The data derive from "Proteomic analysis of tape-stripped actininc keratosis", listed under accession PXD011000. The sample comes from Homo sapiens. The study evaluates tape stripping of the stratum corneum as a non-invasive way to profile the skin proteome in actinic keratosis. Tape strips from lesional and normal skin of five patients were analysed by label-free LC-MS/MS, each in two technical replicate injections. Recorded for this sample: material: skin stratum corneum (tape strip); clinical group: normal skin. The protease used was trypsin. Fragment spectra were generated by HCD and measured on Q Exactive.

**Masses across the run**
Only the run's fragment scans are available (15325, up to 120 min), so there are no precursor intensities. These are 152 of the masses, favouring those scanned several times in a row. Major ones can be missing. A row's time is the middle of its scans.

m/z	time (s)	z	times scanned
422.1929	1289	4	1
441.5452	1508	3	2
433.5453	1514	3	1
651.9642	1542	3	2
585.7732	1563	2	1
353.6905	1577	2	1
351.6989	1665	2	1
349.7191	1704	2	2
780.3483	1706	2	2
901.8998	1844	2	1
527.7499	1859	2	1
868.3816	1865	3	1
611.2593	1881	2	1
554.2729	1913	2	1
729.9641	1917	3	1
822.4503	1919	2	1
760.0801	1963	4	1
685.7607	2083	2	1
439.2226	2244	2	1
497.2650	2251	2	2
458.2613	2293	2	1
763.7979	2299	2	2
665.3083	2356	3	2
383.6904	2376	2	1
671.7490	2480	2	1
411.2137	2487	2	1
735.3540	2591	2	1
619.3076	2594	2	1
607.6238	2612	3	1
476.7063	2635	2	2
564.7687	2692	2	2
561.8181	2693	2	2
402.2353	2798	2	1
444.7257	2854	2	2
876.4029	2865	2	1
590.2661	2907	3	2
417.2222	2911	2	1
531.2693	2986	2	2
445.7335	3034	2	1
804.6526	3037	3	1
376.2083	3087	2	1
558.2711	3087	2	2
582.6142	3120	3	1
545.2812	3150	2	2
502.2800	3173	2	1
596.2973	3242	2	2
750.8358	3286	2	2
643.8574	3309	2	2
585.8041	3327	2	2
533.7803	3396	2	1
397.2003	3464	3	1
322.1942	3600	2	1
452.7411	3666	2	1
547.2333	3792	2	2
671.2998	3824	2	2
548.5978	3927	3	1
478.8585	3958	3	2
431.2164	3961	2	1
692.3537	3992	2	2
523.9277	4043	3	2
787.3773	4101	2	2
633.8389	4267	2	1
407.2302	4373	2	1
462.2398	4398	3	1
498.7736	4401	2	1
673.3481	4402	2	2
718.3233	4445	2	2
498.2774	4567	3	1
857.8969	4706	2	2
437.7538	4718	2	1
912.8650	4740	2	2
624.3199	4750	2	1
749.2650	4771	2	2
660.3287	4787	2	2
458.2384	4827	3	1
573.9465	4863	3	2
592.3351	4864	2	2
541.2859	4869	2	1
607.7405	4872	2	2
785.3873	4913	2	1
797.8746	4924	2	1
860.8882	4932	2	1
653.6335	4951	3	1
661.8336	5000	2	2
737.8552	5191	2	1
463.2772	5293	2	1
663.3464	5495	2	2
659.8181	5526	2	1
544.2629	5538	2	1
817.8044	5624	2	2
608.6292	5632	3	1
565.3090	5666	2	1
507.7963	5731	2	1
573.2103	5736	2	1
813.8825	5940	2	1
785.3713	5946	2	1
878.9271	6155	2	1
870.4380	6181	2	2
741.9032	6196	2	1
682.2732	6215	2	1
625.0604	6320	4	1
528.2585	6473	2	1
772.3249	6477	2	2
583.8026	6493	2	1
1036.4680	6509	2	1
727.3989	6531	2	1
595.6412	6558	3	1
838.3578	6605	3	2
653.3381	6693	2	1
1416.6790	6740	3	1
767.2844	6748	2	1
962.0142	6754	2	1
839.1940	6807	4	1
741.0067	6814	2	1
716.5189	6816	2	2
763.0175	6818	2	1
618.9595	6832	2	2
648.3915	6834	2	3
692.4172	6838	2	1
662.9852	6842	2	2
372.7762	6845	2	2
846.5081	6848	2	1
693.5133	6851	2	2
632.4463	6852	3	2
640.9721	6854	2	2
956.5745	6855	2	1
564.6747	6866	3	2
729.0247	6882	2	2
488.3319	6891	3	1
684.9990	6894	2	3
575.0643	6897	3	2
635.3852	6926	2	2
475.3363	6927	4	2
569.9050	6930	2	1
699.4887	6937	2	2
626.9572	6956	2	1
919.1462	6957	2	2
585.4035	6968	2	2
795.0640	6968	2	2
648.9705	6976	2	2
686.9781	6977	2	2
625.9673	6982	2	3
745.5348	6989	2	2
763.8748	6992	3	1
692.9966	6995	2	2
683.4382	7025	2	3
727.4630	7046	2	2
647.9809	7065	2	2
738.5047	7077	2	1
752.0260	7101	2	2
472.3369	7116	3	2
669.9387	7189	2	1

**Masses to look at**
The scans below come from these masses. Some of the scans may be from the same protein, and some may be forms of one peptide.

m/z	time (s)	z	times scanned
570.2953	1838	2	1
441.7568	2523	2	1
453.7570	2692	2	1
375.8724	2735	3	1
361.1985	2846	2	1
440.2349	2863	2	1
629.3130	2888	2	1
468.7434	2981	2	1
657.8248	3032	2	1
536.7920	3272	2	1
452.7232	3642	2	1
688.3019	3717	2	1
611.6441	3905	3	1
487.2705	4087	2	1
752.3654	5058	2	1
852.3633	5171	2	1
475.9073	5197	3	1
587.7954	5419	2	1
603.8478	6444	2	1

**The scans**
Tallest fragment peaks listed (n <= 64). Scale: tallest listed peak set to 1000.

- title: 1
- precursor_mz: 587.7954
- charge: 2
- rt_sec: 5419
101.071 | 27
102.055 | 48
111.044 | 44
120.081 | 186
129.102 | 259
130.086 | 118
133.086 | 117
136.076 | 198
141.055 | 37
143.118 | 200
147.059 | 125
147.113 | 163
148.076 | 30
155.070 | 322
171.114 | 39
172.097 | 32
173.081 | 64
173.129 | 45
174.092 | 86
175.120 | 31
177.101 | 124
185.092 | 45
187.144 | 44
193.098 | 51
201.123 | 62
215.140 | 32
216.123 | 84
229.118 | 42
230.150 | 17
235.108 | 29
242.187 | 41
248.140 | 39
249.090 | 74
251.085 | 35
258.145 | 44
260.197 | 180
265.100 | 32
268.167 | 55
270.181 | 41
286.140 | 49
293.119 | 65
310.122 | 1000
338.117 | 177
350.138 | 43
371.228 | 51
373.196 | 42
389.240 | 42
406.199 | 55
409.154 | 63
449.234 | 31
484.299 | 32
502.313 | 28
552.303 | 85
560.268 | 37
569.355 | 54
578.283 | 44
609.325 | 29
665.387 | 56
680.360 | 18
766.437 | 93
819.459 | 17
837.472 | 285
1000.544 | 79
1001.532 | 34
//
Plausible peptides: {"[Carbamyl]-MYATIYELK": 0.85}
Source protein: Neutrophil gelatinase-associated lipocalin (LCN2, P80188)
Fragment assignments:
- a2, 310.12
- y7, 837.47
- y1-H2O, 129.10
- Y immonium, 136.08
- y2, 260.20
- b2, 338.12
- y1, 147.11
- a1, 147.06
- y1-NH3, 130.09
- y6, 766.44
- y4, 552.30
- y8, 1000.54
- b3, 409.15
- y5, 665.39
- internal IYE, 406.20
- y3-H2O, 371.23
- E immonium, 102.06
- internal TI-CO, 187.14
- y3, 389.24
- y2-H2O, 242.19
- internal TI, 215.14
- internal YA, 235.11
- y7-H2O, 819.46

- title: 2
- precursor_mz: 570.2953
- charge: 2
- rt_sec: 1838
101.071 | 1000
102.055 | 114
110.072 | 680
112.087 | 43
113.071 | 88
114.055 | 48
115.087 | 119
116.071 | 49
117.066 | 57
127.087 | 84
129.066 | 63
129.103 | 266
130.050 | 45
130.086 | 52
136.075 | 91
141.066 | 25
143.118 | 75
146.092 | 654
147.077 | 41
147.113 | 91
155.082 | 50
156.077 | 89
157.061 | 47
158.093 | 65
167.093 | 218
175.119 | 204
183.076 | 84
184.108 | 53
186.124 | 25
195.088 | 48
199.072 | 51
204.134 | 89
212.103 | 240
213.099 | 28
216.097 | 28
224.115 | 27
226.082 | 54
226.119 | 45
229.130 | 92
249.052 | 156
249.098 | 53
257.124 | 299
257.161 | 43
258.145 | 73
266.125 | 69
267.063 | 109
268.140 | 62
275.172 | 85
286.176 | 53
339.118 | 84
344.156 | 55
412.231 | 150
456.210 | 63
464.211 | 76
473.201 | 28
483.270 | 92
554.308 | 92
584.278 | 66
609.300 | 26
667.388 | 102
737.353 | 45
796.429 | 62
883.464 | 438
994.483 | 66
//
Plausible peptides: {"[Carbamidomethyl]-AQSELAAHQK": 0.85}
Source protein: Proteasome subunit alpha type-1 (PSMA1, P25786)
Fragment assignments:
- a1, 101.07
- H immonium, 110.07
- y8, 883.46
- b2, 257.12
- y1-H2O, 129.10
- y3, 412.23
- E immonium, 102.06
- y6, 667.39
- a2, 229.13
- y4, 483.27
- y5, 554.31
- y1, 147.11
- y2, 275.17
- y2-NH3, 258.15
- internal HQ, 266.13
- y9-NH3, 994.48
- b1, 129.07
- y7, 796.43
- b3, 344.16
- y1-NH3, 130.09
- y2-H2O, 257.16
- b4, 473.20
- internal QS, 216.10

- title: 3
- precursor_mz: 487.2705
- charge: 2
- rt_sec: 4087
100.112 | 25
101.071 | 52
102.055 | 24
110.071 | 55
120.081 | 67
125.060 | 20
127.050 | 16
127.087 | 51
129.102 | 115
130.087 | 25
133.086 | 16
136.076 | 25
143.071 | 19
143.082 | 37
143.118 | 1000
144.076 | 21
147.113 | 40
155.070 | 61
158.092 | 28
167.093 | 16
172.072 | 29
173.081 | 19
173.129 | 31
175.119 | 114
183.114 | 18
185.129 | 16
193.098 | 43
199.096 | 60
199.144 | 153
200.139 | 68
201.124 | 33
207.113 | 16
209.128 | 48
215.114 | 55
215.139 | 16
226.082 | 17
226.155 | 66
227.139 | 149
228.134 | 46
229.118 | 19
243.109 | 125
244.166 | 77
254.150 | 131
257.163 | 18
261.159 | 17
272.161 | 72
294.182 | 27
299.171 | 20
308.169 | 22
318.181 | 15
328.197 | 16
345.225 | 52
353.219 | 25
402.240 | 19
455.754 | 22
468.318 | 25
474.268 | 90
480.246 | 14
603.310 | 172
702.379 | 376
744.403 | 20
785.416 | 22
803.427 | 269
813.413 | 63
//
Plausible peptides: {"[Carbamidomethyl]-LTVEEAVR": 0.85}
Source protein: Plectin (PLEC, Q15149) (or a close relative)
Fragment assignments:
- a1, 143.12
- y6, 702.38
- y7, 803.43
- y5, 603.31
- b2-H2O, 254.15
- y1, 175.12
- y4, 474.27
- a2, 244.17
- b2, 272.16
- y3, 345.23
- internal TV, 201.12
- internal TV-CO, 173.13
- y1-NH3, 158.09
- b3-H2O, 353.22
- E immonium, 102.06
- y7-H2O, 785.42
- internal VE, 229.12
- y2-NH3, 257.16
- internal TV-H2O, 183.11
- y3-NH3, 328.20

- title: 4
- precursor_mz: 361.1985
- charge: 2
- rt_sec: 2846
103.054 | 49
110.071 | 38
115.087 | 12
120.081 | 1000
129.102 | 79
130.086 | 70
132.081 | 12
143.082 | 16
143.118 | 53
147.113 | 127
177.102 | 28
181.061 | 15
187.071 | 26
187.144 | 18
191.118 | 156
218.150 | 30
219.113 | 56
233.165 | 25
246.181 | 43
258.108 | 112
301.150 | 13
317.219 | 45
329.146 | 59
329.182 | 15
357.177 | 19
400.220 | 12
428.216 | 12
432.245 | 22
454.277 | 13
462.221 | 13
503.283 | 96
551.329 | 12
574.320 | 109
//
Plausible peptides: {"FAADAVK": 0.99}
Source protein: Transaldolase (TALDO1, P37837)
Fragment assignments:
- F immonium, 120.08
- a2, 191.12
- y1, 147.11
- internal AAD, 258.11
- y6, 574.32
- y5, 503.28
- y1-H2O, 129.10
- y1-NH3, 130.09
- internal AADA, 329.15
- b2, 219.11
- y3, 317.22
- y2, 246.18
- internal AD, 187.07
- y4, 432.25
- internal ADAV, 357.18
- internal AA, 143.08
- internal AA-CO, 115.09

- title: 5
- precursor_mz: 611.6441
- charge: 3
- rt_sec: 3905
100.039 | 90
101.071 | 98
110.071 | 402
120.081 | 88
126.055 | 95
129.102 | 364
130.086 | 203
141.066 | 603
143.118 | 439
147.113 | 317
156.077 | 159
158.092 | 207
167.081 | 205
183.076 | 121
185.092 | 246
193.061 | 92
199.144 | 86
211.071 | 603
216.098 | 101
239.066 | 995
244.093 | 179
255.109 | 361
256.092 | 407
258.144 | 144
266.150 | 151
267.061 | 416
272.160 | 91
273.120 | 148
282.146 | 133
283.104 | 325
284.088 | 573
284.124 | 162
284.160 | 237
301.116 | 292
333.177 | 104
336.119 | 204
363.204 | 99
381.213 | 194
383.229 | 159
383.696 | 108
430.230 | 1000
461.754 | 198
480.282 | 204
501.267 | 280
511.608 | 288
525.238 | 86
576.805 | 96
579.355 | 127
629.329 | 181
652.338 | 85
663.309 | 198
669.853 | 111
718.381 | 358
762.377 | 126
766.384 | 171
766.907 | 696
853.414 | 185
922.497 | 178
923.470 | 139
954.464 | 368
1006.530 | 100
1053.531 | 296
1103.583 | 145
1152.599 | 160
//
Plausible peptides: {"[Carbamidomethyl]-QDPPSVVVTSHQAPGEK": 0.50, "QD[Carbamidomethyl]PPSVVVTSHQAPGEK": 0.15}
Source protein: Zinc-alpha-2-glycoprotein (AZGP1, P25311), if the peptide is right
Fragment assignments for the leading candidate:
- y4, 430.23
- y15²⁺, 766.91
- b2-NH3, 284.09
- H immonium, 110.07
- y9, 954.46
- y1-H2O, 129.10
- y14²⁺, 718.38
- b2-H2O, 283.10
- y1, 147.11
- y10, 1053.53
- b2, 301.12
- y15³⁺, 511.61
- y5, 501.27
- internal PS, 185.09
- internal PSV, 284.16
- a1, 158.09
- internal PS-H2O, 167.08
- internal PPSVV, 480.28
- y1-NH3, 130.09
- b6-H2O, 663.31
- internal PPSV, 381.21
- y8, 853.41
- y6, 629.33
- y7, 766.38
- internal PGE, 284.12
- y11, 1152.60
- internal PSVV, 383.23
- internal PSV-H2O, 266.15
- a2, 273.12
- y2-H2O, 258.14
- internal PPS, 282.15
- b7-H2O, 762.38
- y13²⁺, 669.85
- y7²⁺, 383.70
- y3, 333.18
- Q immonium, 101.07
- y11²⁺, 576.81
- internal VV, 199.14

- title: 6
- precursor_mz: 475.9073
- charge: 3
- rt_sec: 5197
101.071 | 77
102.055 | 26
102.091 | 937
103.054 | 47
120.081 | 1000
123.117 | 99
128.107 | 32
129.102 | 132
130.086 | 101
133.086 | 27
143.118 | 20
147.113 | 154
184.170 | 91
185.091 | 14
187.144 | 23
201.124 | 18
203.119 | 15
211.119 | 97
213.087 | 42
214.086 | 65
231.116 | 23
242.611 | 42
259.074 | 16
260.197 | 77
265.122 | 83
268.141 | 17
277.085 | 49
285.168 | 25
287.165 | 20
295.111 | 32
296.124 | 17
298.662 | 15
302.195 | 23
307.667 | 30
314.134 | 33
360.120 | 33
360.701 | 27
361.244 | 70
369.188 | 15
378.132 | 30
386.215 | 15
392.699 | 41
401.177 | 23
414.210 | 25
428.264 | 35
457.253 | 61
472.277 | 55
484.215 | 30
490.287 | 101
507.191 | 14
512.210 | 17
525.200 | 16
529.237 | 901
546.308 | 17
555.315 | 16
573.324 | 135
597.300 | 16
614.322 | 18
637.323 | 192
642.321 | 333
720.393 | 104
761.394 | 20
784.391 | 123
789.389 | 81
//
Plausible peptides: {"[Carbamidomethyl]-AREDIFM[Oxidation]ETLK": 0.70}
Source protein: Zinc-alpha-2-glycoprotein (AZGP1, P25311), if the peptide is right
Fragment assignments:
- F immonium, 120.08
- b4, 529.24
- b5, 642.32
- y5, 637.32
- y1, 147.11
- y5-CH4SO, 573.32
- y1-H2O, 129.10
- y6, 784.39
- y6-CH4SO, 720.39
- y1-NH3, 130.09
- y4, 490.29
- b4²⁺, 265.12
- b6, 789.39
- a1, 101.07
- y2, 260.20
- y3, 361.24
- y4-H2O, 472.28
- internal M[Oxidation]E, 277.09
- y6²⁺, 392.70
- internal M[Oxidation]ET-H2O, 360.12
- internal FM[Oxidation], 295.11
- internal M[Oxidation]ET, 378.13
- y6-CH4SO²⁺, 360.70
- E immonium, 102.06
- b3, 414.21
- b2, 285.17
- internal RED, 401.18
- a6, 761.39
- a5, 614.32
- b4-NH3, 512.21
- b2-NH3, 268.14
- internal FM[Oxidation]ET, 525.20
- internal M[Oxidation]E-H2O, 259.07
- a3, 386.22

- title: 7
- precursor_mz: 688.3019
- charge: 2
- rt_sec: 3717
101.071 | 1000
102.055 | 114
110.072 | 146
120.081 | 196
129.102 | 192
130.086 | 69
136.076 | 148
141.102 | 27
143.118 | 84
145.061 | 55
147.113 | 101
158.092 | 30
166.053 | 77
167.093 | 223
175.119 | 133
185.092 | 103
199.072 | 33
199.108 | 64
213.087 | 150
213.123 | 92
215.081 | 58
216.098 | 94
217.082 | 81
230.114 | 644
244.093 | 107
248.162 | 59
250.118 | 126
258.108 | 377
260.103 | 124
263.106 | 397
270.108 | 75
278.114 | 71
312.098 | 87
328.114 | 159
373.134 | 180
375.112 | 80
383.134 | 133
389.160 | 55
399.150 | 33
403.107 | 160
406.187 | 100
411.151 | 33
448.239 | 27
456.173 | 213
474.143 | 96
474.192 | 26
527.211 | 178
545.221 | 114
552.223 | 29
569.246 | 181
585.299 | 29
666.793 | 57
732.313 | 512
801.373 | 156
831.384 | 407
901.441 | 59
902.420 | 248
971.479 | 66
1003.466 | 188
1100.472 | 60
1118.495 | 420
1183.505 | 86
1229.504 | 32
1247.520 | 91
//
Plausible peptides: {"[Carbamidomethyl]-AEDTAVYYC[Carbamidomethyl]AR": 0.75, "AE[Carbamidomethyl]DTAVYYC[Carbamidomethyl]AR": 0.10}
Source protein: Immunoglobulin alpha-2 heavy chain (P0DOX2) (or a close relative)
Fragment assignments for the leading candidate:
- a1, 101.07
- a2, 230.11
- y5, 732.31
- y9, 1118.50
- y6, 831.38
- b2, 258.11
- y7, 902.42
- b4-H2O, 456.17
- y8, 1003.47
- y4, 569.25
- b3, 373.13
- b5-H2O, 527.21
- Y immonium, 136.08
- y1, 175.12
- E immonium, 102.06
- b5, 545.22
- y3, 406.19
- y10, 1247.52
- internal DT, 217.08
- y9-H2O, 1100.47
- y3-NH3, 389.16
- internal DT-H2O, 199.07
- y1-NH3, 158.09
- y4-NH3, 552.22

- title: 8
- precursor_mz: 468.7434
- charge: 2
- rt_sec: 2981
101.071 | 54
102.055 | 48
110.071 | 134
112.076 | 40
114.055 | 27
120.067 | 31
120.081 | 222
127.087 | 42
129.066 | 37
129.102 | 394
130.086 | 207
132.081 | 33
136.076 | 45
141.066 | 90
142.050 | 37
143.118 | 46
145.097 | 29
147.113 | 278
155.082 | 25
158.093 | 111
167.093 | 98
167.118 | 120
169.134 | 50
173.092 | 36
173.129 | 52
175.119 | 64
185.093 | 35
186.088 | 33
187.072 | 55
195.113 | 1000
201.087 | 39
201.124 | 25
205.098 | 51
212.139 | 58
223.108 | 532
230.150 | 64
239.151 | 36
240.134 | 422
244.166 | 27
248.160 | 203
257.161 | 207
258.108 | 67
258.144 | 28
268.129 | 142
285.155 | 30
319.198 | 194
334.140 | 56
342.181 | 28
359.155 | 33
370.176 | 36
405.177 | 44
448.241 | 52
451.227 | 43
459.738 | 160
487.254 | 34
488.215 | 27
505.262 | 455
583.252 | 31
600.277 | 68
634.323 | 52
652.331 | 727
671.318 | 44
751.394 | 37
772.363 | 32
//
Plausible peptides: {"[Carbamidomethyl]-QVFGEATK": 0.85}
Source protein: Cathepsin D (CTSD, P07339)
Fragment assignments:
- y6, 652.33
- y5, 505.26
- y1-H2O, 129.10
- y1, 147.11
- F immonium, 120.08
- a2, 257.16
- y1-NH3, 130.09
- y2, 248.16
- y3, 319.20
- parent-H2O²⁺, 459.74
- b2-NH3, 268.13
- a1, 158.09
- b5-H2O, 600.28
- internal GEA, 258.11
- y2-H2O, 230.15
- internal FGE, 334.14
- internal GE, 187.07
- Q immonium, 101.07
- y6-H2O, 634.32
- y4, 448.24
- internal FG, 205.10
- E immonium, 102.06
- b6-H2O, 671.32
- internal FGEA, 405.18
- internal EA, 201.09
- y7, 751.39
- internal AT, 173.09
- y5-H2O, 487.25
- internal GEAT, 359.16
- b1, 186.09
- b7-H2O, 772.36
- b2, 285.16
- internal AT-CO, 145.10
- internal AT-H2O, 155.08

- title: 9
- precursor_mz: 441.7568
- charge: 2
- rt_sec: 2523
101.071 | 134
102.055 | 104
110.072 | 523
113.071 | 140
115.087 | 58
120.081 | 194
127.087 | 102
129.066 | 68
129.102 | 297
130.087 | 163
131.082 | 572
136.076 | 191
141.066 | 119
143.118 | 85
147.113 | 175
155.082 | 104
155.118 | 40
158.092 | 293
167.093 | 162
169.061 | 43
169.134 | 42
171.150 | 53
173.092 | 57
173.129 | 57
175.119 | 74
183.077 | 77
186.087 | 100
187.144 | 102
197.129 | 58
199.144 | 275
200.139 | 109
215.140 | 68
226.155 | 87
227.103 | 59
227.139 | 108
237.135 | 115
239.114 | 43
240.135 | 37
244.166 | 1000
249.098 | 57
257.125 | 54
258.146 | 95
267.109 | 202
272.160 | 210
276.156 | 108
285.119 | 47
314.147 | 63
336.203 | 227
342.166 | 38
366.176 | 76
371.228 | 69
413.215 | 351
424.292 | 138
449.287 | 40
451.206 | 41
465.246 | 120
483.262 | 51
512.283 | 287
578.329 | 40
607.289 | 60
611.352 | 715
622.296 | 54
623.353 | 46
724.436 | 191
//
Plausible peptides: {"[Carbamidomethyl]-TLVVHEK": 0.80}
Source protein: Superoxide dismutase [Cu-Zn] (SOD1, P00441), if the peptide is right
Fragment assignments:
- a2, 244.17
- y5, 611.35
- a1, 131.08
- H immonium, 110.07
- y3, 413.22
- y1-H2O, 129.10
- y4, 512.28
- internal VV, 199.14
- internal VVH, 336.20
- b2, 272.16
- internal HE, 267.11
- y6, 724.44
- y1, 147.11
- y1-NH3, 130.09
- internal VVHE, 465.25
- internal VH, 237.14
- y2, 276.16
- E immonium, 102.06
- y2-H2O, 258.15
- internal VHE, 366.18
- b3, 371.23
- internal HE-H2O, 249.10
- internal VV-CO, 171.15
- internal HE-CO, 239.11
- internal LVVH, 449.29

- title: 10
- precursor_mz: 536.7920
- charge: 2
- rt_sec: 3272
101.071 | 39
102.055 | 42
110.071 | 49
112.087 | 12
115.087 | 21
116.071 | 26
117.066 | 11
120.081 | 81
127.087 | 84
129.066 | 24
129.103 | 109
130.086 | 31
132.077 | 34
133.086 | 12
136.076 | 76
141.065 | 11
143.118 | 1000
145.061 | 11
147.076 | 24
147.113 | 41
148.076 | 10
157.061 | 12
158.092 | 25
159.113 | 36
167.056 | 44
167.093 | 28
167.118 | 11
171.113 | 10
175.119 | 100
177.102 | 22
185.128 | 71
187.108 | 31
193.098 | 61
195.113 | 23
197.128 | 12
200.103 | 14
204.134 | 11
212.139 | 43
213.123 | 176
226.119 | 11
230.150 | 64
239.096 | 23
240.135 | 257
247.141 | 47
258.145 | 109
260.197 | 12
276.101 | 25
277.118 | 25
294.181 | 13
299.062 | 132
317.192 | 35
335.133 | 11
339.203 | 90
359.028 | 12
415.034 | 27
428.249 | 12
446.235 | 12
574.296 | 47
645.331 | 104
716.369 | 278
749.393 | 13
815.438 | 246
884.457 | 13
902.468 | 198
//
Plausible peptides: {"[Carbamidomethyl]-LSVAAQEAAR": 0.85}
Source protein: Plectin (PLEC, Q15149)
Fragment assignments:
- a1, 143.12
- y7, 716.37
- b2-H2O, 240.14
- y8, 815.44
- y9, 902.47
- b2, 258.15
- y6, 645.33
- y1, 175.12
- b3-H2O, 339.20
- a2, 230.15
- y5, 574.30
- E immonium, 102.06
- Q immonium, 101.07
- internal SV-CO, 159.11
- y3, 317.19
- internal SV, 187.11
- y1-NH3, 158.09
- internal AQ, 200.10
- y9-H2O, 884.46
- R-NH3 immonium, 112.09
- y4, 446.24
- b4, 428.25
- b1, 171.11

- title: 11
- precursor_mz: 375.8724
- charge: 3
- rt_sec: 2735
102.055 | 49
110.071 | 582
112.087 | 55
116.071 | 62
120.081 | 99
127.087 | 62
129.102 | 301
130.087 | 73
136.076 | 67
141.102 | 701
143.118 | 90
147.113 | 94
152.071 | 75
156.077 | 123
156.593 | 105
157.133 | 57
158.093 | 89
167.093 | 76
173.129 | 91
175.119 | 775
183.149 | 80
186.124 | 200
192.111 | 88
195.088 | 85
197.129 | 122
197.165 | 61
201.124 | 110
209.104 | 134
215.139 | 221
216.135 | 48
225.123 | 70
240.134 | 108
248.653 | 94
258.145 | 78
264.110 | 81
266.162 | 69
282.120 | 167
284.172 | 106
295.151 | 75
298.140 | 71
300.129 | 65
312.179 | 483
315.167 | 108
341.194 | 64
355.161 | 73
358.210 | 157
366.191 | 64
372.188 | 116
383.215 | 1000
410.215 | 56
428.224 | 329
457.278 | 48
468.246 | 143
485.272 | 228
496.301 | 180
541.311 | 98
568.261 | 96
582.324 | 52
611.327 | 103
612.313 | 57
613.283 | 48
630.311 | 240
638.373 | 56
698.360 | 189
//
Plausible peptides: {"[Carbamidomethyl]-KELSDIAHR": 0.85}
Source protein: Fructose-bisphosphate aldolase A (ALDOA, P04075)
Fragment assignments:
- y3, 383.22
- y1, 175.12
- H immonium, 110.07
- y2, 312.18
- b5, 630.31
- b1, 186.12
- y6, 698.36
- y4, 496.30
- internal AH, 209.10
- internal LS, 201.12
- b2, 315.17
- y2²⁺, 156.59
- y5, 611.33
- y4²⁺, 248.65
- internal LS-CO, 173.13
- y1-NH3, 158.09
- y3²⁺, 192.11
- b4²⁺, 258.15
- y2-NH3, 295.15
- b2-NH3, 298.14
- y3-NH3, 366.19
- R-NH3 immonium, 112.09
- E immonium, 102.06
- b5-NH3, 613.28

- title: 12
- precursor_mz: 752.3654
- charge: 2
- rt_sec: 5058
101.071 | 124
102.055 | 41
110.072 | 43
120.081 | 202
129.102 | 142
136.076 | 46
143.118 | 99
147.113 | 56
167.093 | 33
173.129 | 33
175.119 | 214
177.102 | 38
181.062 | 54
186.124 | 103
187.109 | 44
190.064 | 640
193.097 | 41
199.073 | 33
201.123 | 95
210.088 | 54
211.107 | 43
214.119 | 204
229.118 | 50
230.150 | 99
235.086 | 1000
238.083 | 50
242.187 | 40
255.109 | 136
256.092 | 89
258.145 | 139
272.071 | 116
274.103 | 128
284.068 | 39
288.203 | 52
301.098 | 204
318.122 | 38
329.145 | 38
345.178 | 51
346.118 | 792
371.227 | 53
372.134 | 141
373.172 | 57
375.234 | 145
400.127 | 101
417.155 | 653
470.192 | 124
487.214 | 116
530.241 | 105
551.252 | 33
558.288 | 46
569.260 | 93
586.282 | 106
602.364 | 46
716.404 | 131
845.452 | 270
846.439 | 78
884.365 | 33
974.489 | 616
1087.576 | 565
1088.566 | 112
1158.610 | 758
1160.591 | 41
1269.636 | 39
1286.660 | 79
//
Plausible peptides: {"[Carbamidomethyl]-C[Carbamidomethyl]QALEENNLSLR": 0.90}
Source protein: Protein POF1B (POF1B, Q8WVV4)
Fragment assignments:
- b2, 346.12
- y10, 1158.61
- b3, 417.16
- a1, 190.06
- y8, 974.49
- y9, 1087.58
- y7, 845.45
- y1, 175.12
- y3, 375.23
- y6, 716.40
- Q immonium, 101.07
- b4, 530.24
- b3-NH3, 400.13
- internal LS, 201.12
- y11, 1286.66
- y2, 288.20
- y5, 602.36
- E immonium, 102.06
- y11-NH3, 1269.64
- a2, 318.12
- b7-H2O, 884.37
- internal LS-CO, 173.13

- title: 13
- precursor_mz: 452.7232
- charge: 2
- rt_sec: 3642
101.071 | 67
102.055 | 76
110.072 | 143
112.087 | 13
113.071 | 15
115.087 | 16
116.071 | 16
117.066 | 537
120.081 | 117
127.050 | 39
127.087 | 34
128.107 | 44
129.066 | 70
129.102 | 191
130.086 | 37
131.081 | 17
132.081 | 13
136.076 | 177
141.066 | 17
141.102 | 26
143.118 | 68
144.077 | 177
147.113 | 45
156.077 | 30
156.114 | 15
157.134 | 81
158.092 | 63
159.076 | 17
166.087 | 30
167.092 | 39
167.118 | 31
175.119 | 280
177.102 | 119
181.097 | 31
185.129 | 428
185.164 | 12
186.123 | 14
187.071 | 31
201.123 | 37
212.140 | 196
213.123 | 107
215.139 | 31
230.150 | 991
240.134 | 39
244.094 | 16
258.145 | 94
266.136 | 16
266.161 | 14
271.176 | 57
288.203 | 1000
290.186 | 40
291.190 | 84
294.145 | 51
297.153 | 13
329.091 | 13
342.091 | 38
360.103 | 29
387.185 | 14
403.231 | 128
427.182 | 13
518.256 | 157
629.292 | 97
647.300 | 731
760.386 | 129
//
Plausible peptides: {"[Carbamidomethyl]-SLEDDIR": 0.90}
Source protein: Annexin A4 (ANXA4, P09525)
Fragment assignments:
- y2, 288.20
- a2, 230.15
- y5, 647.30
- a1, 117.07
- y1, 175.12
- y4, 518.26
- y6, 760.39
- y3, 403.23
- y5-H2O, 629.29
- b2, 258.15
- E immonium, 102.06
- y1-NH3, 158.09
- y2-NH3, 271.18
- b2-H2O, 240.13
- internal EDD-H2O, 342.09
- internal EDD, 360.10
- b3, 387.19
- R-NH3 immonium, 112.09

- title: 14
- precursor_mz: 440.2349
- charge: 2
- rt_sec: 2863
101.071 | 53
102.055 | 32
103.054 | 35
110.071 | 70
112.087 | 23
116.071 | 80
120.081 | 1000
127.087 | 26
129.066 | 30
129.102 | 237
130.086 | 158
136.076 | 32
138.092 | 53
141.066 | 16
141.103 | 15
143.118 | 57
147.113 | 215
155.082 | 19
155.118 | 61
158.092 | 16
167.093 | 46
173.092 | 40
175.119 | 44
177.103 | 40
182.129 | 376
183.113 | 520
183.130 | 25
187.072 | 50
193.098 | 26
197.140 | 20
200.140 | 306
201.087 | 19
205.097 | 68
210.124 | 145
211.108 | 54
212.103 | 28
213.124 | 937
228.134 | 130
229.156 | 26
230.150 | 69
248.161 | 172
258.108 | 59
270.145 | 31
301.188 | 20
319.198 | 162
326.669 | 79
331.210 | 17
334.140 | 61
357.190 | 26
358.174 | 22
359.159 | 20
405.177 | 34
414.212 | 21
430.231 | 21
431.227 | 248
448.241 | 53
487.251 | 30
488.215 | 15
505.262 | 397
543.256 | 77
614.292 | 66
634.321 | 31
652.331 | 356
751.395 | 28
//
Against scan 8, the neutral mass is about 57.02 Da lighter. Recurring here: scan 8's y1, y2, y3, y4, y5, y6 and y7. Shifted by that mass: that scan's b2 to 228.13.
Plausible peptides: {"QVFGEATK": 0.90}
Source protein: Cathepsin D (CTSD, P07339)
Fragment assignments:
- F immonium, 120.08
- y5, 505.26
- y6, 652.33
- a2, 200.14
- parent-H2O²⁺, 431.23
- y1-H2O, 129.10
- y1, 147.11
- y2, 248.16
- y3, 319.20
- y1-NH3, 130.09
- b2-H2O, 210.12
- b2, 228.13
- y6²⁺, 326.67
- b5-H2O, 543.26
- y2-H2O, 230.15
- internal FG, 205.10
- b6-H2O, 614.29
- internal FGE, 334.14
- internal GEA, 258.11
- b2-NH3, 211.11
- a1, 101.07
- y4, 448.24
- internal GE, 187.07
- internal FG-CO, 177.10
- internal AT, 173.09
- internal FGEA, 405.18
- E immonium, 102.06
- y6-H2O, 634.32
- y5-H2O, 487.25
- y7, 751.40
- b3-H2O, 357.19
- b3-NH3, 358.17
- y4-H2O, 430.23
- b4-H2O, 414.21
- internal GEAT, 359.16
- y3-H2O, 301.19
- internal EA, 201.09
- internal AT-H2O, 155.08

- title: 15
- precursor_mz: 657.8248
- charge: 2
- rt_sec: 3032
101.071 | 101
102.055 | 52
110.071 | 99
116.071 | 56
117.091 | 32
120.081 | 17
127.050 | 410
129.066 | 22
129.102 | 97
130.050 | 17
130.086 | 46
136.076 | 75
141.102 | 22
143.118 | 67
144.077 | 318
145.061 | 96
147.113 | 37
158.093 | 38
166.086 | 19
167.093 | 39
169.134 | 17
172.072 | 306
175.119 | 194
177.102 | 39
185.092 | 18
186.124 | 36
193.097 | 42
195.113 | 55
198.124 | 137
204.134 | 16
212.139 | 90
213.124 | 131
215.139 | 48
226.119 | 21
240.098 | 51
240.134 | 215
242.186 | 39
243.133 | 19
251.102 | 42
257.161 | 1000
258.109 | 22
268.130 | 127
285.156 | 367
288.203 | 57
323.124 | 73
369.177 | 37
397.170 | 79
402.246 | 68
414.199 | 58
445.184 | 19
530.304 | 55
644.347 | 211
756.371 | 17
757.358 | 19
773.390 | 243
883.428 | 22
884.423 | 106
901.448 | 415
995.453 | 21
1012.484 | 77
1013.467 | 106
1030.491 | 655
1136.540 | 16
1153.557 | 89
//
Plausible peptides: {"[Carbamidomethyl]-NLEQENQNLR": 0.80}
Source protein: Protein POF1B (POF1B, Q8WVV4), if the peptide is right
Fragment assignments:
- a2, 257.16
- y8, 1030.49
- y7, 901.45
- b2, 285.16
- a1, 144.08
- b1, 172.07
- y6, 773.39
- y5, 644.35
- y1, 175.12
- b2-NH3, 268.13
- y7-NH3, 884.42
- y8-NH3, 1013.47
- Q immonium, 101.07
- b3-NH3, 397.17
- y8-H2O, 1012.48
- y3, 402.25
- b3, 414.20
- y2, 288.20
- y4, 530.30
- E immonium, 102.06
- internal EQ-H2O, 240.10
- internal LE-CO, 215.14
- y1-NH3, 158.09
- internal EQ, 258.11
- internal LE, 243.13
- y6-NH3, 756.37

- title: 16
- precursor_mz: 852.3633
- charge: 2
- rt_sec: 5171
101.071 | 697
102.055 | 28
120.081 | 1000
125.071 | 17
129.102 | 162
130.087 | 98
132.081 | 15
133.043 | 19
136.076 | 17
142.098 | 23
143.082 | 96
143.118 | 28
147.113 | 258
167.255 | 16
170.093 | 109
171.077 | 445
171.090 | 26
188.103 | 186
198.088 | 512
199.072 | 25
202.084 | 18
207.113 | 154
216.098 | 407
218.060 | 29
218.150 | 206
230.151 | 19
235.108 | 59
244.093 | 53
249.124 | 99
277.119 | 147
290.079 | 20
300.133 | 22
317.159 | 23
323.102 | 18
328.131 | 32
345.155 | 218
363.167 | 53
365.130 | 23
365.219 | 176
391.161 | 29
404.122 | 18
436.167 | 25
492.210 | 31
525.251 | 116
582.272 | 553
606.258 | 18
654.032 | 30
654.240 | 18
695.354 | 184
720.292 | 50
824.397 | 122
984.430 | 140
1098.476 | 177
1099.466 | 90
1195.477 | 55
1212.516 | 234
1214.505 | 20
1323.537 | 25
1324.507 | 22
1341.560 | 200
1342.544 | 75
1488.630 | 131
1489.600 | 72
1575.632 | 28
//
Plausible peptides: {"[Carbamidomethyl]-ASFENNC[Carbamidomethyl]EIGC[Carbamidomethyl]FAK": 0.70}
Source protein: Eukaryotic translation initiation factor 6 (EIF6, P56537), if the peptide is right
Fragment assignments:
- F immonium, 120.08
- a1, 101.07
- y5, 582.27
- b2-H2O, 198.09
- b2, 216.10
- y1, 147.11
- y10, 1212.52
- b3-H2O, 345.16
- y2, 218.15
- y11, 1341.56
- a2, 188.10
- y6, 695.35
- y9, 1098.48
- y3, 365.22
- y1-H2O, 129.10
- internal SF-CO, 207.11
- internal FE, 277.12
- y8, 984.43
- y12, 1488.63
- y7, 824.40
- y4, 525.25
- internal FE-CO, 249.12
- y1-NH3, 130.09
- internal SF, 235.11
- internal EN, 244.09
- b3, 363.17
- b6, 720.29
- b4, 492.21
- internal FEN, 391.16
- internal GC[Carbamidomethyl], 218.06
- E immonium, 102.06
- y11-H2O, 1323.54
- internal GC[Carbamidomethyl]FA, 436.17
- internal GC[Carbamidomethyl]F, 365.13
- internal C[Carbamidomethyl]E, 290.08
- C(cam) immonium, 133.04
- b5, 606.26
- internal NC[Carbamidomethyl]E, 404.12

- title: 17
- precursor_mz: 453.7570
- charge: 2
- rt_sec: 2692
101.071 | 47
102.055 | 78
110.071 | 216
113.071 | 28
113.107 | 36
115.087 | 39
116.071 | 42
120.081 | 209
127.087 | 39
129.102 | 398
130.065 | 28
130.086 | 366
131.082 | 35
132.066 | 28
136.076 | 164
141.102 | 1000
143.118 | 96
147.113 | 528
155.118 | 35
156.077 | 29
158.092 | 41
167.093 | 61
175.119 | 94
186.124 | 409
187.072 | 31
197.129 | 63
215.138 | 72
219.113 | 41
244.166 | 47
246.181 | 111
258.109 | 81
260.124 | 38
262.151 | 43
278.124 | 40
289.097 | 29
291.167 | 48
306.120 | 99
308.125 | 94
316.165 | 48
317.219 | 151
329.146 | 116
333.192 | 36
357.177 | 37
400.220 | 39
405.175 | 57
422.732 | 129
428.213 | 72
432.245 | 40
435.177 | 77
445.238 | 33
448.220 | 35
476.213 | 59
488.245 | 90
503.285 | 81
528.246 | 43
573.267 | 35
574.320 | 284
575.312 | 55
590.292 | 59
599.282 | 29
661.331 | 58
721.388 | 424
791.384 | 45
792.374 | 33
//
Compared with scan 4, this peptide measures about 185.12 Da heavier. Recurring here: scan 4's y1, y2, y3, y4, y5 and y6.
Plausible peptides: {"[Carbamidomethyl]-KFAADAVK": 0.85}
Source protein: Transaldolase (TALDO1, P37837)
Fragment assignments:
- y1, 147.11
- y7, 721.39
- b1, 186.12
- y1-H2O, 129.10
- y1-NH3, 130.09
- y6, 574.32
- F immonium, 120.08
- y3, 317.22
- internal AADA, 329.15
- y2, 246.18
- internal AAD, 258.11
- y5, 503.29
- b5, 590.29
- b6, 661.33
- internal FAAD, 405.18
- b2-NH3, 316.17
- internal FA, 219.11
- y4, 432.25
- internal ADAV, 357.18
- b2, 333.19
- b5-NH3, 573.27
- parent-NH3²⁺, 445.24
- internal AD, 187.07

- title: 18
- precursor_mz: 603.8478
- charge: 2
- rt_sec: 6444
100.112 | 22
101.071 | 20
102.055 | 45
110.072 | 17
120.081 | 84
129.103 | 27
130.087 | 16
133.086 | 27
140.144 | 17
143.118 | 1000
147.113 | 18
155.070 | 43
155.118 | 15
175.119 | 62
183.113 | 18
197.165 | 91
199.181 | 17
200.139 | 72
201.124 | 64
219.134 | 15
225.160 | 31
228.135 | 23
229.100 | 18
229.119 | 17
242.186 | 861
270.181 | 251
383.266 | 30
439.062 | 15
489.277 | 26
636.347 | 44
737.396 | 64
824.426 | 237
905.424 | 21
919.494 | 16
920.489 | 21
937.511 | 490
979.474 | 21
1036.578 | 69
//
Plausible peptides: {"[Carbamidomethyl]-LVLSTFSNIR": 0.85}
Source protein: Protein POF1B (POF1B, Q8WVV4)
Fragment assignments:
- a1, 143.12
- a2, 242.19
- y8, 937.51
- b2, 270.18
- y7, 824.43
- F immonium, 120.08
- internal NI-CO, 200.14
- y9, 1036.58
- internal LS, 201.12
- y6, 737.40
- y1, 175.12
- y5, 636.35
- b3, 383.27
- y4, 489.28
- internal NI, 228.14
- y8-NH3, 920.49
- internal LS-H2O, 183.11
- b8, 919.49

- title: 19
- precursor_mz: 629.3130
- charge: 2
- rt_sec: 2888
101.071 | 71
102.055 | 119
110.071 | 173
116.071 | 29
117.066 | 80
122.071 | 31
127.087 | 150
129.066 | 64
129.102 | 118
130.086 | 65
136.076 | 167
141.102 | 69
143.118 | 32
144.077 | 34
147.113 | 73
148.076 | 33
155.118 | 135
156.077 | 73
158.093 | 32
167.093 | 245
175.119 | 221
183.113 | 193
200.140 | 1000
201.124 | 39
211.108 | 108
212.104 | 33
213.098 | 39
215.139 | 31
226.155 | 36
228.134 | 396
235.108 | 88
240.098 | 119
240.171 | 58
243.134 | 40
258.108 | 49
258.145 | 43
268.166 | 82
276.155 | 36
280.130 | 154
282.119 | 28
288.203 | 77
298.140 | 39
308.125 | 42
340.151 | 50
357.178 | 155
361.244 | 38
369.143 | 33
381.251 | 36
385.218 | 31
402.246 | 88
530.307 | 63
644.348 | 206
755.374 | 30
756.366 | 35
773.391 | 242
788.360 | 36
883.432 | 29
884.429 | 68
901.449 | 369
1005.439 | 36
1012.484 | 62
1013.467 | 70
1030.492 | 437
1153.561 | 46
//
Plausible peptides: {"NLEQENQNLR": 0.99}
Source protein: Protein POF1B (POF1B, Q8WVV4)
Fragment assignments:
- a2, 200.14
- y8, 1030.49
- b2, 228.13
- y7, 901.45
- y6, 773.39
- y1, 175.12
- y5, 644.35
- b3, 357.18
- internal EQ-H2O, 240.10
- E immonium, 102.06
- b2-NH3, 211.11
- y3, 402.25
- y2, 288.20
- Q immonium, 101.07
- y8-NH3, 1013.47
- y7-NH3, 884.43
- y4, 530.31
- y8-H2O, 1012.48
- b3-NH3, 340.15
- internal EQ, 258.11
- internal LE, 243.13
- y6-NH3, 756.37
- y1-NH3, 158.09
- internal LE-CO, 215.14
- y3-NH3, 385.22
- y6-H2O, 755.37
- y7-H2O, 883.43

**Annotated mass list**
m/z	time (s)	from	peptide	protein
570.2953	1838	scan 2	[Carbamidomethyl]-AQSELAAHQK	PSMA1
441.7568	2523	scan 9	[Carbamidomethyl]-TLVVHEK (uncertain)	SOD1, if the peptide is right
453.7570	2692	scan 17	[Carbamidomethyl]-KFAADAVK	TALDO1
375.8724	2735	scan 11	[Carbamidomethyl]-KELSDIAHR	ALDOA
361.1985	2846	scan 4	FAADAVK	TALDO1
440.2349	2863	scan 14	QVFGEATK	CTSD
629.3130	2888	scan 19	NLEQENQNLR	POF1B
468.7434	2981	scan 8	[Carbamidomethyl]-QVFGEATK	CTSD
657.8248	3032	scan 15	[Carbamidomethyl]-NLEQENQNLR (uncertain)	POF1B, if the peptide is right
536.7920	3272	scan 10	[Carbamidomethyl]-LSVAAQEAAR	PLEC
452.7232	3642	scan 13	[Carbamidomethyl]-SLEDDIR	ANXA4
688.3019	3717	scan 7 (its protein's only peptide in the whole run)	[Carbamidomethyl]-AEDTAVYYC[Carbamidomethyl]AR (site uncertain)	Immunoglobulin alpha-2 heavy chain (P0DOX2) (or a close relative) (rests on one peptide)
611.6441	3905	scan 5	[Carbamidomethyl]-QDPPSVVVTSHQAPGEK (only a guess)	AZGP1, if the peptide is right
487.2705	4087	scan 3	[Carbamidomethyl]-LTVEEAVR	PLEC (or a close relative)
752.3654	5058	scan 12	[Carbamidomethyl]-C[Carbamidomethyl]QALEENNLSLR	POF1B
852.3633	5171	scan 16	[Carbamidomethyl]-ASFENNC[Carbamidomethyl]EIGC[Carbamidomethyl]FAK (uncertain)	EIF6, if the peptide is right
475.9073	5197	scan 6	[Carbamidomethyl]-AREDIFM[Oxidation]ETLK (uncertain)	AZGP1, if the peptide is right
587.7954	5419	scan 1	[Carbamyl]-MYATIYELK	LCN2
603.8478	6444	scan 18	[Carbamidomethyl]-LVLSTFSNIR	POF1B

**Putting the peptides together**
- Scans 3 and 10: 2 peptides of Plectin (PLEC, Q15149). These scans cover residues 2420-2429 and 4122-4129 of its 4684 residues. 1 of the peptides could also come from a close relative.
- Scans 4 and 17: 2 peptides of Transaldolase (TALDO1, P37837). These scans cover residues 314-321 of its 337 residues.
- Scans 12, 18 and 19: 3 peptides of Protein POF1B (POF1B, Q8WVV4). These scans cover residues 330-339, 398-409 and 428-437 of its 589 residues. Scan 15 may belong here too.